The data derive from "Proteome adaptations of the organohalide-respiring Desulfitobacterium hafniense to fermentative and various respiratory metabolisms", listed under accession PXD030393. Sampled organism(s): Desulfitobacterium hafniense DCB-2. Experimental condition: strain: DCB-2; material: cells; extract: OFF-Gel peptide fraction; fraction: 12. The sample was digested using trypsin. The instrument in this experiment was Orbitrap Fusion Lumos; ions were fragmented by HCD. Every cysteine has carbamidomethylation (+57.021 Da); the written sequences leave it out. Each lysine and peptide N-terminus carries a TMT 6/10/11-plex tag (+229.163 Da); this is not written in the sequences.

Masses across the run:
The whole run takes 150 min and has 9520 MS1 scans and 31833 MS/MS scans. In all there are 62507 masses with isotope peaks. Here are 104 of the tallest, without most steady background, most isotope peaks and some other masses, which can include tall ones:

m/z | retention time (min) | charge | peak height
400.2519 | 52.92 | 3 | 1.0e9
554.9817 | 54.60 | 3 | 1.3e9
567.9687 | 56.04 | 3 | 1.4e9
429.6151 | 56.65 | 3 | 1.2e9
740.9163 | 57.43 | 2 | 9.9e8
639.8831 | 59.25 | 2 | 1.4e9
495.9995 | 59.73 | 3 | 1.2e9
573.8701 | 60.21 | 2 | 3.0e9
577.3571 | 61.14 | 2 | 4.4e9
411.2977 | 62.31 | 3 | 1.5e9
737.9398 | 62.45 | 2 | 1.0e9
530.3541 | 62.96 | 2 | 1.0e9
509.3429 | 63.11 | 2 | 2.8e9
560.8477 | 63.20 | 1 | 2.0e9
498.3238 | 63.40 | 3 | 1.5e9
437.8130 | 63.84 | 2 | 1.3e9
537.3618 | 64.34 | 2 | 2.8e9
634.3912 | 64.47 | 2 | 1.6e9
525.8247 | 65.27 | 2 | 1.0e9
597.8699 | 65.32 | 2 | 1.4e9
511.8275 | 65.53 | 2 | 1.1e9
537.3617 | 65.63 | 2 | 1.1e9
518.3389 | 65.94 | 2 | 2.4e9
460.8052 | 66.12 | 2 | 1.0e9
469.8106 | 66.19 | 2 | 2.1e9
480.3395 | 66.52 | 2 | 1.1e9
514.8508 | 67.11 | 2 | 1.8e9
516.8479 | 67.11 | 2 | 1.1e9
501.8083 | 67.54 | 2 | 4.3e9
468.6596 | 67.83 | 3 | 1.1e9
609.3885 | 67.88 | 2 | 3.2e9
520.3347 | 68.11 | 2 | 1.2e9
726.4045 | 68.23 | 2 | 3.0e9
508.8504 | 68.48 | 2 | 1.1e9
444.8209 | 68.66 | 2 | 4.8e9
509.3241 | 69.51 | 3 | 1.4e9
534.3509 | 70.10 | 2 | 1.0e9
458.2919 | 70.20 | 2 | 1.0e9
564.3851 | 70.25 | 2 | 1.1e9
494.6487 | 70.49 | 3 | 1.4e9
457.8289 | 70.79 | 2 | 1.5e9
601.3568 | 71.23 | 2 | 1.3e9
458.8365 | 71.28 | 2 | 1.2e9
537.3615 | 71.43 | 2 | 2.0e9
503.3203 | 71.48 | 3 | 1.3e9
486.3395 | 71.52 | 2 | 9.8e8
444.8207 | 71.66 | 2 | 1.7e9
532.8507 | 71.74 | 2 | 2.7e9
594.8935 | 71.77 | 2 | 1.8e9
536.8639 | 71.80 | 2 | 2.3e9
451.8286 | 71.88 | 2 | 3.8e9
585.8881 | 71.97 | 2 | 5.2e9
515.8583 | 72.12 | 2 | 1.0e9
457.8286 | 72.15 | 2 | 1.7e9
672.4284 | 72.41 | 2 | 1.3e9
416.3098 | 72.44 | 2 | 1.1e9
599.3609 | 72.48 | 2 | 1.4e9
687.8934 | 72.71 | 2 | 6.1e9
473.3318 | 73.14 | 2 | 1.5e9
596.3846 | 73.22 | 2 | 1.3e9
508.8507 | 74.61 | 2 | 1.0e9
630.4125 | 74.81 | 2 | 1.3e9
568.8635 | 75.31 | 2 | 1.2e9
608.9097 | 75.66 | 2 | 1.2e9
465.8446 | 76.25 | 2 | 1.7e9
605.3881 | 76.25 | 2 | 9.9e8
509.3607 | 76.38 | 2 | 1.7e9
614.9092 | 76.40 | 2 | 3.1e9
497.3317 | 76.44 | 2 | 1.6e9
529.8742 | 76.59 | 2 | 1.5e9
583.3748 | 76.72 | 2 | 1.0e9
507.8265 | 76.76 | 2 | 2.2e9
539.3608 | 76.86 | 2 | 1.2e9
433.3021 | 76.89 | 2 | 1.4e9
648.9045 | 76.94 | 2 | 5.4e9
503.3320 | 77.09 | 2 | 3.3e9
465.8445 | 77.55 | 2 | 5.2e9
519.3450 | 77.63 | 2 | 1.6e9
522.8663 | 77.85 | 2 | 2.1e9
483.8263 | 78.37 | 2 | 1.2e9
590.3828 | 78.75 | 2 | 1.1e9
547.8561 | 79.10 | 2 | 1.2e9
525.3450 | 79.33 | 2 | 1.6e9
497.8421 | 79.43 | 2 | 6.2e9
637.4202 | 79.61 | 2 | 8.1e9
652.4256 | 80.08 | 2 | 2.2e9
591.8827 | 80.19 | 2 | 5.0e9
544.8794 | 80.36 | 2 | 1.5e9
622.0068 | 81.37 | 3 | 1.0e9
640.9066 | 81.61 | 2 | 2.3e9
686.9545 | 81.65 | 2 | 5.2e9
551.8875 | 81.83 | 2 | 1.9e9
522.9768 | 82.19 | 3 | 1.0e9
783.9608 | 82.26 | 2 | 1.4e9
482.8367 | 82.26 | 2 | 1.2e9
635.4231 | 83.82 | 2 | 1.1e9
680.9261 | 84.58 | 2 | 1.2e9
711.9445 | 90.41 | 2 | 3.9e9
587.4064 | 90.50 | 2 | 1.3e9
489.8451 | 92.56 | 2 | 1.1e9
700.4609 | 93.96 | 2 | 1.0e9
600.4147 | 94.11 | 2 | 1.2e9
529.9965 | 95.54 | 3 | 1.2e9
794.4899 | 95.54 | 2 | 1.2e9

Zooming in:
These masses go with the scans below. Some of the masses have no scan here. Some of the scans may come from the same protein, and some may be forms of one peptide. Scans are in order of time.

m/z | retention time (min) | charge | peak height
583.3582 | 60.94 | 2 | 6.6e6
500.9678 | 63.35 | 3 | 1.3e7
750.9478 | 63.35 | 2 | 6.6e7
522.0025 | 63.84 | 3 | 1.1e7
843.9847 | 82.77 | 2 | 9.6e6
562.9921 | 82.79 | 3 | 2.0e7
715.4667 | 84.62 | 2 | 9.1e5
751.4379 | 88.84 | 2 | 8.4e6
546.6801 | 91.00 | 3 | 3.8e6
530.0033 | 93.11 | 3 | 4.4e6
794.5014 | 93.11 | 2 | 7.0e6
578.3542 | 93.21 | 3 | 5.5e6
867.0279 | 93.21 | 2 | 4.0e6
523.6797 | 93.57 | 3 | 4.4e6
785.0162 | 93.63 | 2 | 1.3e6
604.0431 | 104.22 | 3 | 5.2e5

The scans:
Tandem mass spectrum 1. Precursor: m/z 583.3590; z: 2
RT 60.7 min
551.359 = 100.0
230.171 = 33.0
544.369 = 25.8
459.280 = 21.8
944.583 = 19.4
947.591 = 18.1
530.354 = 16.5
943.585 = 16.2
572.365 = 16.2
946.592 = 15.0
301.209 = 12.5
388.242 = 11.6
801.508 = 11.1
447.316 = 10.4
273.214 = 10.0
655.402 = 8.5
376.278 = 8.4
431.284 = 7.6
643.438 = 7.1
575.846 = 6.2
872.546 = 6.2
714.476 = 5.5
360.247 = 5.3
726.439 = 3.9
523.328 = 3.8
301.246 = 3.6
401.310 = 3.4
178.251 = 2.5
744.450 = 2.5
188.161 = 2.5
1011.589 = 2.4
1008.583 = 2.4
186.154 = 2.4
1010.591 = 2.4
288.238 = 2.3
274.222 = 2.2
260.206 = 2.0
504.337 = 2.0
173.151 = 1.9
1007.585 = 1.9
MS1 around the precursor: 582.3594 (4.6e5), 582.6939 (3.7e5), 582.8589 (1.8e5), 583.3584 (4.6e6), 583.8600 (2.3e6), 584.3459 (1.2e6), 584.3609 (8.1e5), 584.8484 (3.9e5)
Peak identities:
y1+ +K: 376.278
y2+ +A: 447.316
b1+ +A: 301.209
b2+ +S: 388.242
b3+ +A: 459.280
b4+ +I: 572.365
y3-CH4SO+: 530.354
y4-CH4SO+: 643.438
y5-CH4SO+: 714.476
y6-CH4SO+: 801.508
b5-CH4SO+: 655.402
b6-CH4SO+: 726.439
a1+: 273.214
a2+: 360.247
a3+: 431.284
a4+: 544.369
precursor-CH4SO++: 551.359
whole tag: 230.171
Proposed sequence: ASAIM(+15.99)AK
Chance of being right: 0.99

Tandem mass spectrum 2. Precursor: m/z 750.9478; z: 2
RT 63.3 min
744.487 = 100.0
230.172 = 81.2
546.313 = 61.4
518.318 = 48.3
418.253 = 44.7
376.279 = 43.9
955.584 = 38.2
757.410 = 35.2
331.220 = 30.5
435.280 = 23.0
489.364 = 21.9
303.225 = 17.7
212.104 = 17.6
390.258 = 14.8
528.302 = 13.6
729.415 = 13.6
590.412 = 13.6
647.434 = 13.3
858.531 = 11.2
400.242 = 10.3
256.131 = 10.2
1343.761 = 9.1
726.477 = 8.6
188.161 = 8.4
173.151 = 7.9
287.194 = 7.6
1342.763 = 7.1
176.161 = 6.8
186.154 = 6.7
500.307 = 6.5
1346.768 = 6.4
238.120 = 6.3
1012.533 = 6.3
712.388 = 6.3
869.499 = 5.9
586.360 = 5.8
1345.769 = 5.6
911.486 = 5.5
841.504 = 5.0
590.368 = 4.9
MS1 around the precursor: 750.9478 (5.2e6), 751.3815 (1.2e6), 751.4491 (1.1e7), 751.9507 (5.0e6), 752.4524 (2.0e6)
Peak identities:
y1+ +K: 376.279
y2+ +L: 489.364
y3+ +T: 590.412
y4+ +G: 647.434
y5+ +P: 744.487
y6+ +N: 858.531
y7+ +P: 955.584
b1+ +T: 331.220
b2+ +S: 418.253
b3+ +Q: 546.313
b5+ +PN: 757.410
b7+ +PG: 911.486
b8+ +T: 1012.533
y5-H2O+: 726.477
y6-NH3+: 841.504
b2-H2O+: 400.242
b3-H2O+: 528.302
a1+: 303.225
a2+: 390.258
a3+: 518.318
a5+: 729.415
int. PN: 212.104
int. PGT-H2O: 238.120
int. PGT: 256.131
whole tag: 230.172
Proposed sequence: TSQPNPGTLK
Chance of being right: 0.99

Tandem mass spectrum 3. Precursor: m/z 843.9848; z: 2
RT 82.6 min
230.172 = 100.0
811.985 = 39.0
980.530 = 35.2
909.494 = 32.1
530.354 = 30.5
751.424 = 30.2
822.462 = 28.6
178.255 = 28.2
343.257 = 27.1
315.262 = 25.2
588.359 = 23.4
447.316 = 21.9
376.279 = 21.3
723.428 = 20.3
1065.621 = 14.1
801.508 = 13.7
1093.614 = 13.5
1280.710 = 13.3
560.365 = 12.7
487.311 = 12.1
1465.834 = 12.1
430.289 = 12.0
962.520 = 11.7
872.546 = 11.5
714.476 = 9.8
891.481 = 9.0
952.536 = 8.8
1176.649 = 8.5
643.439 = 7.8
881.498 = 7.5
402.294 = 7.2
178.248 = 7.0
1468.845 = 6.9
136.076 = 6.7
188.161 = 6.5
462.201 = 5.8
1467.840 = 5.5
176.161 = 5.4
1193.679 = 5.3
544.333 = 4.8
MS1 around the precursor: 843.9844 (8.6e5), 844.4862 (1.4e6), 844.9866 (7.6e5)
Relative to scan 1, the neutral mass is about 521.25 Da heavier. Recurring here: scan 1's y1+ and y2+. Moved by the same mass: scan 1's b1+ to 822.462 (b6+ here), b2+ to 909.494 (b7+ here), b3+ to 980.530 (b8+ here), b4+ to 1093.614 (b9+ here).
Peak identities:
y1+ +K: 376.279
y2+ +A: 447.316
b1+ +I: 343.257
b2+ +S: 430.289
b3+ +G: 487.311
b4+ +T: 588.359
b5+ +Y: 751.424
b6+ +A: 822.462
b7+ +S: 909.494
b8+ +A: 980.530
b9+ +I: 1093.614
y3-CH4SO+: 530.354
y4-CH4SO+: 643.439
y5-CH4SO+: 714.476
y6-CH4SO+: 801.508
y7-CH4SO+: 872.546
y10-CH4SO+: 1193.679
y11-CH4SO+: 1280.710
b7-H2O+: 891.481
b8-H2O+: 962.520
b10-CH4SO+: 1176.649
a1+: 315.262
a2+: 402.294
a4+: 560.365
a5+: 723.428
a7+: 881.498
a8+: 952.536
a9+: 1065.621
precursor-CH4SO++: 811.985
immonium Y: 136.076
whole tag: 230.172
Proposed sequence: ISGTYASAIM(+15.99)AK
Chance of being right: 0.99

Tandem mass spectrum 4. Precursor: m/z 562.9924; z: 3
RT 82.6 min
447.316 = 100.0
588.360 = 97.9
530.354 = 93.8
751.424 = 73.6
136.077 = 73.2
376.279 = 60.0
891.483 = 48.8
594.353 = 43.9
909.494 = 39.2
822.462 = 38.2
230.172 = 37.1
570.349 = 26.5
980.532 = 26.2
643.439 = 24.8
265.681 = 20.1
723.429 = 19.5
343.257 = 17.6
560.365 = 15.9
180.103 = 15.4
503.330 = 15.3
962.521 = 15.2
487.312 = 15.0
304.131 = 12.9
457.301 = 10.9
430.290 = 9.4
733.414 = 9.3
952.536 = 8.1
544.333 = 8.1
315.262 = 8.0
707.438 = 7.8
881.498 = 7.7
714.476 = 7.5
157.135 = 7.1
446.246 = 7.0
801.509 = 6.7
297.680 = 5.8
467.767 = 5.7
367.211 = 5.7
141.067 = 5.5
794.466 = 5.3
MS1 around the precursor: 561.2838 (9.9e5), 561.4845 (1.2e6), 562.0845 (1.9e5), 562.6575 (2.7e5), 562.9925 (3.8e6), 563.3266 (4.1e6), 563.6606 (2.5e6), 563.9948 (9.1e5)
Same neutral mass as scan 3, in a different charge state and at about the same time. The peaks in common include scan 3's b3+, b4+, b5+, b6+, b7+, b8+, y1+ and y2+.
Peak identities:
y1+ +K: 376.279
y2+ +A: 447.316
y3+ +M(+15.99): 594.353
y3++: 297.680
y4+ +I: 707.438
b1+ +I: 343.257
b2+ +S: 430.290
b3+ +G: 487.312
b4+ +T: 588.360
b5+ +Y: 751.424
b6+ +A: 822.462
b7+ +S: 909.494
b8+ +A: 980.532
y3-CH4SO+: 530.354
y3-CH4SO++: 265.681
y4-CH4SO+: 643.439
y5-CH4SO+: 714.476
y6-CH4SO+: 801.509
b4-H2O+: 570.349
b5-H2O+: 733.414
b7-H2O+: 891.483
b8-H2O+: 962.521
a1+: 315.262
a4+: 560.365
a5+: 723.429
a6+: 794.466
a7+: 881.498
a8+: 952.536
immonium Y: 136.077
whole tag: 230.172
Proposed sequence: ISGTYASAIM(+15.99)AK
Chance of being right: 0.99

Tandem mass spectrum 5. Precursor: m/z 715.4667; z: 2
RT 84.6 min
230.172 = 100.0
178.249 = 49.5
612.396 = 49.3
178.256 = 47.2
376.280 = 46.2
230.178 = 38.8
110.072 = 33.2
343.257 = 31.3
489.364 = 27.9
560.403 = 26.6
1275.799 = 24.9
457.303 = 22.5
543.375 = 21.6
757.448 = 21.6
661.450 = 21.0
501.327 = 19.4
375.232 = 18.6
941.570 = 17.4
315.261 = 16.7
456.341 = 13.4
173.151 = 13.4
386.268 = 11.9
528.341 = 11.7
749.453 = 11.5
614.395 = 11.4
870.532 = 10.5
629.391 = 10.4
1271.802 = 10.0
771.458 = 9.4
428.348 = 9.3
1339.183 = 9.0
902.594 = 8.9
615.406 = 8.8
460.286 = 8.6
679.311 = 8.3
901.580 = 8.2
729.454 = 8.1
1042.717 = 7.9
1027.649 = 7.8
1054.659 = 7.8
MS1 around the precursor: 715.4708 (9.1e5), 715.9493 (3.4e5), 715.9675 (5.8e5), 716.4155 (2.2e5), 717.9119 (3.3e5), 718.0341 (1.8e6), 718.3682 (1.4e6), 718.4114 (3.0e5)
Peak identities:
y1+ +K: 376.280
y2+ +L: 489.364
y3+ +A: 560.403
y6+ +TQI: 902.594
b2+ +VG: 386.268
b3+ +A: 457.303
b4+ +A: 528.341
b5+ +T: 629.391
b6+ +Q: 757.448
b7+ +I: 870.532
b8+ +A: 941.570
b9+ +L: 1054.659
y3-NH3+: 543.375
y8-NH3+: 1027.649
a6+: 729.454
whole tag: 230.172
Proposed sequence: VGAATQIALK
Chance of being right: 0.99

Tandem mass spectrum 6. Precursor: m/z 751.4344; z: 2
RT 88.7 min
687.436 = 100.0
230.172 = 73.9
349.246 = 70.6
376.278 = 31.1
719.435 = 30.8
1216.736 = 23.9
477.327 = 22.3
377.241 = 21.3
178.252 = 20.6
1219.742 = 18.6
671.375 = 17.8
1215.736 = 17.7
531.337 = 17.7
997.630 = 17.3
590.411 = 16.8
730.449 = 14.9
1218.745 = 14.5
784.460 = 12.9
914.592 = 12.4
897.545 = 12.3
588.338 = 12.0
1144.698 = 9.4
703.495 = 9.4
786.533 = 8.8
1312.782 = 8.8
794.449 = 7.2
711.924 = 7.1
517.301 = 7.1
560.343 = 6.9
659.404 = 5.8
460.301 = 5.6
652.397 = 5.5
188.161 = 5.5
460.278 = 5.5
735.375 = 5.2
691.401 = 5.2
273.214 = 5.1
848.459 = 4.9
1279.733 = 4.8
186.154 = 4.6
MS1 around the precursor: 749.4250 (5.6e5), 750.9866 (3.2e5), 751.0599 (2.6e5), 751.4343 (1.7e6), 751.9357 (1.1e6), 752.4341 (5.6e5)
Peak identities:
y1+ +K: 376.278
y2+ +T: 477.327
y3+ +L: 590.411
y4+ +I: 703.495
b1+ +F: 377.241
y2-NH3+: 460.301
y5-CH4SO+: 786.533
y7-CH4SO+: 914.592
b2-CH4SO+: 460.278
b3-CH4SO+: 517.301
b4-CH4SO+: 588.338
b5-CH4SO+: 735.375
b6-CH4SO+: 848.459
a1+: 349.246
precursor-CH4SO++: 719.435
whole tag: 230.172
Proposed sequence: FM(+15.99)GAM(+15.99)ILTK
Chance of being right: 0.99

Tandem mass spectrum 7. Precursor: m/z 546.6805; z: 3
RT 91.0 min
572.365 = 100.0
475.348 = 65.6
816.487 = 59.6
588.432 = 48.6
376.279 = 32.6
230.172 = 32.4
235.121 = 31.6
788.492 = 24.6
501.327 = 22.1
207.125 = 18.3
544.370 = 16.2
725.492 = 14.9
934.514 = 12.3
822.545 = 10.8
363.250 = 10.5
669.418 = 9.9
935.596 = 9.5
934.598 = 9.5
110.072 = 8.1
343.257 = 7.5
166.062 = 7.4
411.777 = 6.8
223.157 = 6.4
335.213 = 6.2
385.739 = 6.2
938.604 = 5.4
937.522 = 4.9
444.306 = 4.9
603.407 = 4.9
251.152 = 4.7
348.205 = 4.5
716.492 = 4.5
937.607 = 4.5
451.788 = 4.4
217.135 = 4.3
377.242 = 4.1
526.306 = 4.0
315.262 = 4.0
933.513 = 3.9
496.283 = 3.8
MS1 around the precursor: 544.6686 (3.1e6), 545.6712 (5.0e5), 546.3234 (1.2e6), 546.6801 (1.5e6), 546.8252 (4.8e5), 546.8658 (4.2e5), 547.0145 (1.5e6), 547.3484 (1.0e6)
Peak identities:
y1+ +K: 376.279
y2+ +V: 475.348
y3+ +I: 588.432
y4+ +H: 725.492
y4++: 363.250
y5+ +P: 822.545
y5++: 411.777
b1+ +L: 343.257
b2+ +T: 444.306
b3+ +G: 501.327
b4+ +A: 572.365
b5+ +P: 669.418
b6+ +F: 816.487
a1+: 315.262
a4+: 544.370
a6+: 788.492
int. PH-CO: 207.125
int. HI-CO: 223.157
int. PH: 235.121
int. HI: 251.152
int. PHI: 348.205
immonium H: 110.072
whole tag: 230.172
Proposed sequence: LTGAPFPHIVK
Chance of being right: 0.99

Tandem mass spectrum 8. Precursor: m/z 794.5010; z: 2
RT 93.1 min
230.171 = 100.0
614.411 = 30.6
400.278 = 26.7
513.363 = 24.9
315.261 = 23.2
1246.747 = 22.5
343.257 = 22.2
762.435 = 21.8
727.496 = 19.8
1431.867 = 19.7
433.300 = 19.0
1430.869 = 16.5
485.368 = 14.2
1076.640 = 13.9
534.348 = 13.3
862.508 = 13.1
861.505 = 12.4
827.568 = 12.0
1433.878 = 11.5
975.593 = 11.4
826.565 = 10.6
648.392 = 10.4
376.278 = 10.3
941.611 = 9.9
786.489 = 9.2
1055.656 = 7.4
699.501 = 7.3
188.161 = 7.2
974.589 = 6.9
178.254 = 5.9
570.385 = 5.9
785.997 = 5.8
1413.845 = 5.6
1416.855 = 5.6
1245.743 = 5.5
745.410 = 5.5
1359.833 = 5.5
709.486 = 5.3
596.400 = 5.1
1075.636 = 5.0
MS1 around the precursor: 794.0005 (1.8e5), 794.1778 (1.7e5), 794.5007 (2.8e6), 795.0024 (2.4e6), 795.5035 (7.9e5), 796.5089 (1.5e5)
Peak identities:
y1+ +K: 376.278
y2+ +G: 433.300
y3+ +T: 534.348
y4+ +N: 648.392
y5+ +N: 762.435
y6+ +V: 861.505
y7+ +L: 974.589
y8+ +T: 1075.636
y10+ +GL: 1245.743
b1+ +I: 343.257
b2+ +G: 400.278
b3+ +L: 513.363
b4+ +T: 614.411
b5+ +L: 727.496
b6+ +V: 826.565
y5-NH3+: 745.410
b4-H2O+: 596.400
b5-H2O+: 709.486
a1+: 315.261
a3+: 485.368
a5+: 699.501
whole tag: 230.171
y6+ isotope: 862.508
Proposed sequence: IGLTLVNNTGK
Chance of being right: 0.99

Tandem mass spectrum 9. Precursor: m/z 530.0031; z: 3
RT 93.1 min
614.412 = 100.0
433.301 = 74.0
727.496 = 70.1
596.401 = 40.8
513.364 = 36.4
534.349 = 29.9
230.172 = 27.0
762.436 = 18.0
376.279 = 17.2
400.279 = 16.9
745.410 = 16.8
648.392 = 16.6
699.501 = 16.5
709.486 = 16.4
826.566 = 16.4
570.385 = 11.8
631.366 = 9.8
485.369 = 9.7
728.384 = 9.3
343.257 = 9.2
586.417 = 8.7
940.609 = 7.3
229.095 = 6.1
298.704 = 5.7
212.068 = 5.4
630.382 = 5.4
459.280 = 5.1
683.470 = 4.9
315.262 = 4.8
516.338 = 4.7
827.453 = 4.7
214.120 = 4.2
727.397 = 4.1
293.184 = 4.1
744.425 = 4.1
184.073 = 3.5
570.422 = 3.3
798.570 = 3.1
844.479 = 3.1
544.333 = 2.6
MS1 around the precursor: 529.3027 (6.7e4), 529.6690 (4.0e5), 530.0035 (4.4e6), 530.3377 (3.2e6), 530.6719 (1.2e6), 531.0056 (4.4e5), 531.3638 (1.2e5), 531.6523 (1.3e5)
The same neutral mass as scan 8, at another charge and at about the same time. The peaks in common include scan 8's b4+, b5+, b6+, y1+, y2+, y3+, y4+ and y5+.
Peak identities:
y1+ +K: 376.279
y2+ +G: 433.301
y3+ +T: 534.349
y4+ +N: 648.392
y5+ +N: 762.436
b1+ +I: 343.257
b2+ +G: 400.279
b3+ +L: 513.364
b4+ +T: 614.412
b5+ +L: 727.496
b6+ +V: 826.566
b7+ +N: 940.609
y3-H2O+: 516.338
y4-H2O+: 630.382
y4-NH3+: 631.366
y5-H2O+: 744.425
y5-NH3+: 745.410
y6-NH3+: 844.479
b4-H2O+: 596.401
b5-H2O+: 709.486
a1+: 315.262
a3+: 485.369
a4+: 586.417
a5+: 699.501
a6+: 798.570
int. VN: 214.120
int. NN: 229.095
whole tag: 230.172
Proposed sequence: IGLTLVNNTGK
Chance of being right: 0.99

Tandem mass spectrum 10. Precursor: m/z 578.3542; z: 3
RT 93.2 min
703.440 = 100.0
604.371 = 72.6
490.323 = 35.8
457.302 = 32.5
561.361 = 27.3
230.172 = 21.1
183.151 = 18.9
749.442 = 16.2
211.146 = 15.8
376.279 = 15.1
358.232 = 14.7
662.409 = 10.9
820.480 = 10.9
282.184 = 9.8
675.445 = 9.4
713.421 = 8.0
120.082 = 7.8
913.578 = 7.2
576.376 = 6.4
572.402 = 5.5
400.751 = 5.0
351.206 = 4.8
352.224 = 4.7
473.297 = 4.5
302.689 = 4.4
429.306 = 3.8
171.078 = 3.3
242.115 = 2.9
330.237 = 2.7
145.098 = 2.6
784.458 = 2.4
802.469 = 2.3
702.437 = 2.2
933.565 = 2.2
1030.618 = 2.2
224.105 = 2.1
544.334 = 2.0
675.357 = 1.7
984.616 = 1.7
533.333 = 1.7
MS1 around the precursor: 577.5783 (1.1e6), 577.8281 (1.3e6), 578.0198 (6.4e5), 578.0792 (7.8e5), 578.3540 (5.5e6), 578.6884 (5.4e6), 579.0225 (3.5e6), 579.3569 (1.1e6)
Peak identities:
y1+ +K: 376.279
y2+ +N: 490.323
y3+ +A: 561.361
y4+ +T: 662.409
y5+ +S: 749.442
y6+ +A: 820.480
y7+ +L: 933.565
y8+ +P: 1030.618
b1+ +Q: 358.232
b2+ +V: 457.302
b3+ +F: 604.371
b4+ +V: 703.440
b6+ +PL: 913.578
b7+ +A: 984.616
y2-NH3+: 473.297
y3-NH3+: 544.334
y6-H2O+: 802.469
a1+: 330.237
a2+: 429.306
a3+: 576.376
a4+: 675.445
int. PL-CO: 183.151
int. PL: 211.146
int. PLA: 282.184
immonium F: 120.082
whole tag: 230.172
Proposed sequence: QVFVPLASTANK
Chance of being right: 0.99

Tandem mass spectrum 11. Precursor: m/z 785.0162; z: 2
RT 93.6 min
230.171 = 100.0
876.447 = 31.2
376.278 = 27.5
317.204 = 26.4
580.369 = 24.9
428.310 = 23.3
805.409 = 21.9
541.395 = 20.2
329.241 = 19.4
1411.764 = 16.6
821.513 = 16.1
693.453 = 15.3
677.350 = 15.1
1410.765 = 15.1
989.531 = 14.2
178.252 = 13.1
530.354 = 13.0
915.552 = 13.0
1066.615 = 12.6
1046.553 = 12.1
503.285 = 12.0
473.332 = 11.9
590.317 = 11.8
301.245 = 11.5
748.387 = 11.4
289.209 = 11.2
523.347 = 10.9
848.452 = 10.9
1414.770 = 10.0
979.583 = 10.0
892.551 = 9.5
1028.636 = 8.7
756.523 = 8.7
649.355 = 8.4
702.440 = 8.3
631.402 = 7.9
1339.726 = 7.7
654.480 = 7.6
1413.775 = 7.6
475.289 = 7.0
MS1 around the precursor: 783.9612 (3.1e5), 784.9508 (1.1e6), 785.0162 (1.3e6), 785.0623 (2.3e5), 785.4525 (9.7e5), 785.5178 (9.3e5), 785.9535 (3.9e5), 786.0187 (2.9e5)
Peak identities:
y1+ +K: 376.278
y2+ +P: 473.332
y3+ +G: 530.354
y4+ +T: 631.402
y5+ +A: 702.440
y8+ +GGV: 915.552
y9+ +I: 1028.636
b1+ +V: 329.241
b2+ +V: 428.310
b3+ +I: 541.395
b4+ +I: 654.480
a1+: 301.245
whole tag: 230.171
Proposed sequence: VVIIGGVATGPK
Chance of being right: 0.99

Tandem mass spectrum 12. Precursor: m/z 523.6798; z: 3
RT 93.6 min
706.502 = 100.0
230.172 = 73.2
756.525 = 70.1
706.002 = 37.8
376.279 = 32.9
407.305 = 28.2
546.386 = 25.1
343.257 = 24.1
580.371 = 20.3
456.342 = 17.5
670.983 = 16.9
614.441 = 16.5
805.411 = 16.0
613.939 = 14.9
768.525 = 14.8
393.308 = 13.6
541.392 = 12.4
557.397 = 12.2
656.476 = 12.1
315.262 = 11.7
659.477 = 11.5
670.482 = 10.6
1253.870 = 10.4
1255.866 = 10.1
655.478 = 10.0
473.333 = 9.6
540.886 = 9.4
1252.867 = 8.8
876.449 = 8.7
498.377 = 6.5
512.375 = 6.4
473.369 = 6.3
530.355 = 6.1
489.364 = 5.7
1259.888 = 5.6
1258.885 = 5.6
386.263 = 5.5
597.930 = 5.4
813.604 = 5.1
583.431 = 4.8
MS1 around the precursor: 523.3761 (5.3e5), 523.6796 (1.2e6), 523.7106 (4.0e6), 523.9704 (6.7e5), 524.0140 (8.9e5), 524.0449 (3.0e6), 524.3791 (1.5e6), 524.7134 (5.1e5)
The same neutral mass as scan 11, at another charge and at about the same time. The peaks in common include scan 11's b3+, y1+, y2+ and y3+.
Peak identities:
y1+ +K: 376.279
y2+ +P: 473.333
y3+ +G: 530.355
b3+ +VVI: 541.392
b6+ +IGG: 768.525
whole tag: 230.172
Proposed sequence: VVIIGGVATGPK
Chance of being right: 0.90

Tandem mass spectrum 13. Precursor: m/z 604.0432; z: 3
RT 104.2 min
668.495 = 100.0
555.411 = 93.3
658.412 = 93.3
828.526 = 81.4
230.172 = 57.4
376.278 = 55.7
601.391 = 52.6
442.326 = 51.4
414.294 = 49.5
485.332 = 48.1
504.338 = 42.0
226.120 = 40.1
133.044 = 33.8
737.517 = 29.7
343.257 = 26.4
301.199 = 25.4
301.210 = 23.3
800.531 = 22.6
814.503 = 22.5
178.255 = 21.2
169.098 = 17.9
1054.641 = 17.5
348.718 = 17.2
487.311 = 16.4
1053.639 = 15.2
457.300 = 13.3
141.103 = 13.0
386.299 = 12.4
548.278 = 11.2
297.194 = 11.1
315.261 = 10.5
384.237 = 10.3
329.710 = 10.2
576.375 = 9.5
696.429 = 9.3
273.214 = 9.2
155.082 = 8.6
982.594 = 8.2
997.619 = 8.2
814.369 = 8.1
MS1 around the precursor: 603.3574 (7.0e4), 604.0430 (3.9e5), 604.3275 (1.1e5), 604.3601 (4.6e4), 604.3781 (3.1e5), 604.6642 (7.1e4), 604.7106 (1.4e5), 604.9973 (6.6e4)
Peak identities:
y1+ +K: 376.278
y2+ +Q: 504.338
y3+ +P: 601.391
y3++: 301.199
y4+ +G: 658.412
y4++: 329.710
y6+ +GV: 814.503
y8+ +PA: 982.594
b1+ +L: 343.257
b2+ +V: 442.326
b3+ +L: 555.411
b4+ +L: 668.495
b5+ +C: 828.526
b8+ +PAG: 1053.639
y2-NH3+: 487.311
a1+: 315.261
a5+: 800.531
int. PA-CO: 141.103
int. GP: 155.082
int. PA: 169.098
int. PQ: 226.120
immonium C(cam): 133.044
whole tag: 230.172
b8+ isotope: 1054.641
Proposed sequence: LVLLCPAGVGPQK
Chance of being right: 0.99

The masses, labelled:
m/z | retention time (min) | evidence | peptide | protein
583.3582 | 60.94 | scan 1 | ASAIM(+15.99)AK | DegV family protein (B8FXA6)
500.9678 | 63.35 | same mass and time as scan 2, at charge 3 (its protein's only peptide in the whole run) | TSQPNPGTLK | DegV family protein (B8FWG0) (rests on one peptide)
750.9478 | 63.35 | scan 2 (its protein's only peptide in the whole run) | TSQPNPGTLK | DegV family protein (B8FWG0) (rests on one peptide)
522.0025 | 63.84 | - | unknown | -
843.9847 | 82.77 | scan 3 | ISGTYASAIM(+15.99)AK | DegV family protein (B8FXA6)
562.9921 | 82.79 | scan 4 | ISGTYASAIM(+15.99)AK | DegV family protein (B8FXA6)
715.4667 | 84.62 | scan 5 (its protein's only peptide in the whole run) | VGAATQIALK | 60 kDa chaperonin (B8FW13) (rests on one peptide)
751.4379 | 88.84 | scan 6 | FM(+15.99)GAM(+15.99)ILTK | Diguanylate cyclase (B8FUY7)
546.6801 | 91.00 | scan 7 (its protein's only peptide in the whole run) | LTGAPFPHIVK | Transcriptional regulator, TetR family (B8FPU1) (rests on one peptide)
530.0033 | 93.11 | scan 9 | IGLTLVNNTGK | Diguanylate cyclase (B8FUY7)
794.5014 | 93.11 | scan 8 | IGLTLVNNTGK | Diguanylate cyclase (B8FUY7)
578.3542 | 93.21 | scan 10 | QVFVPLASTANK | FAD-dependent pyridine nucleotide-disulphide oxidoreductase (B8G0P9)
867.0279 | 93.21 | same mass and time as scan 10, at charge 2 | QVFVPLASTANK | FAD-dependent pyridine nucleotide-disulphide oxidoreductase (B8G0P9)
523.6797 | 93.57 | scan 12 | VVIIGGVATGPK | FAD-dependent pyridine nucleotide-disulphide oxidoreductase (B8G0P9)
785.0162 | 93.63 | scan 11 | VVIIGGVATGPK | FAD-dependent pyridine nucleotide-disulphide oxidoreductase (B8G0P9)
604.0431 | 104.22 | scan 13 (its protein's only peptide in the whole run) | LVLLCPAGVGPQK | Ndr family protein (B8G071) (rests on one peptide)

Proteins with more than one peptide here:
- Scans 1, 3 and 4: 2 peptides of DegV family protein (Dhaf_2801, B8FXA6). These scans cover residues 93-104 of its 284 residues.
- Scans 6, 8 and 9: 2 peptides of Diguanylate cyclase (Dhaf_0567, B8FUY7). These scans cover residues 20-30 and 101-109 of its 280 residues.
- Scans 10, 11 and 12: 2 peptides of FAD-dependent pyridine nucleotide-disulphide oxidoreductase (Dhaf_0250, B8G0P9). These scans cover residues 3-14 and 303-314 of its 564 residues.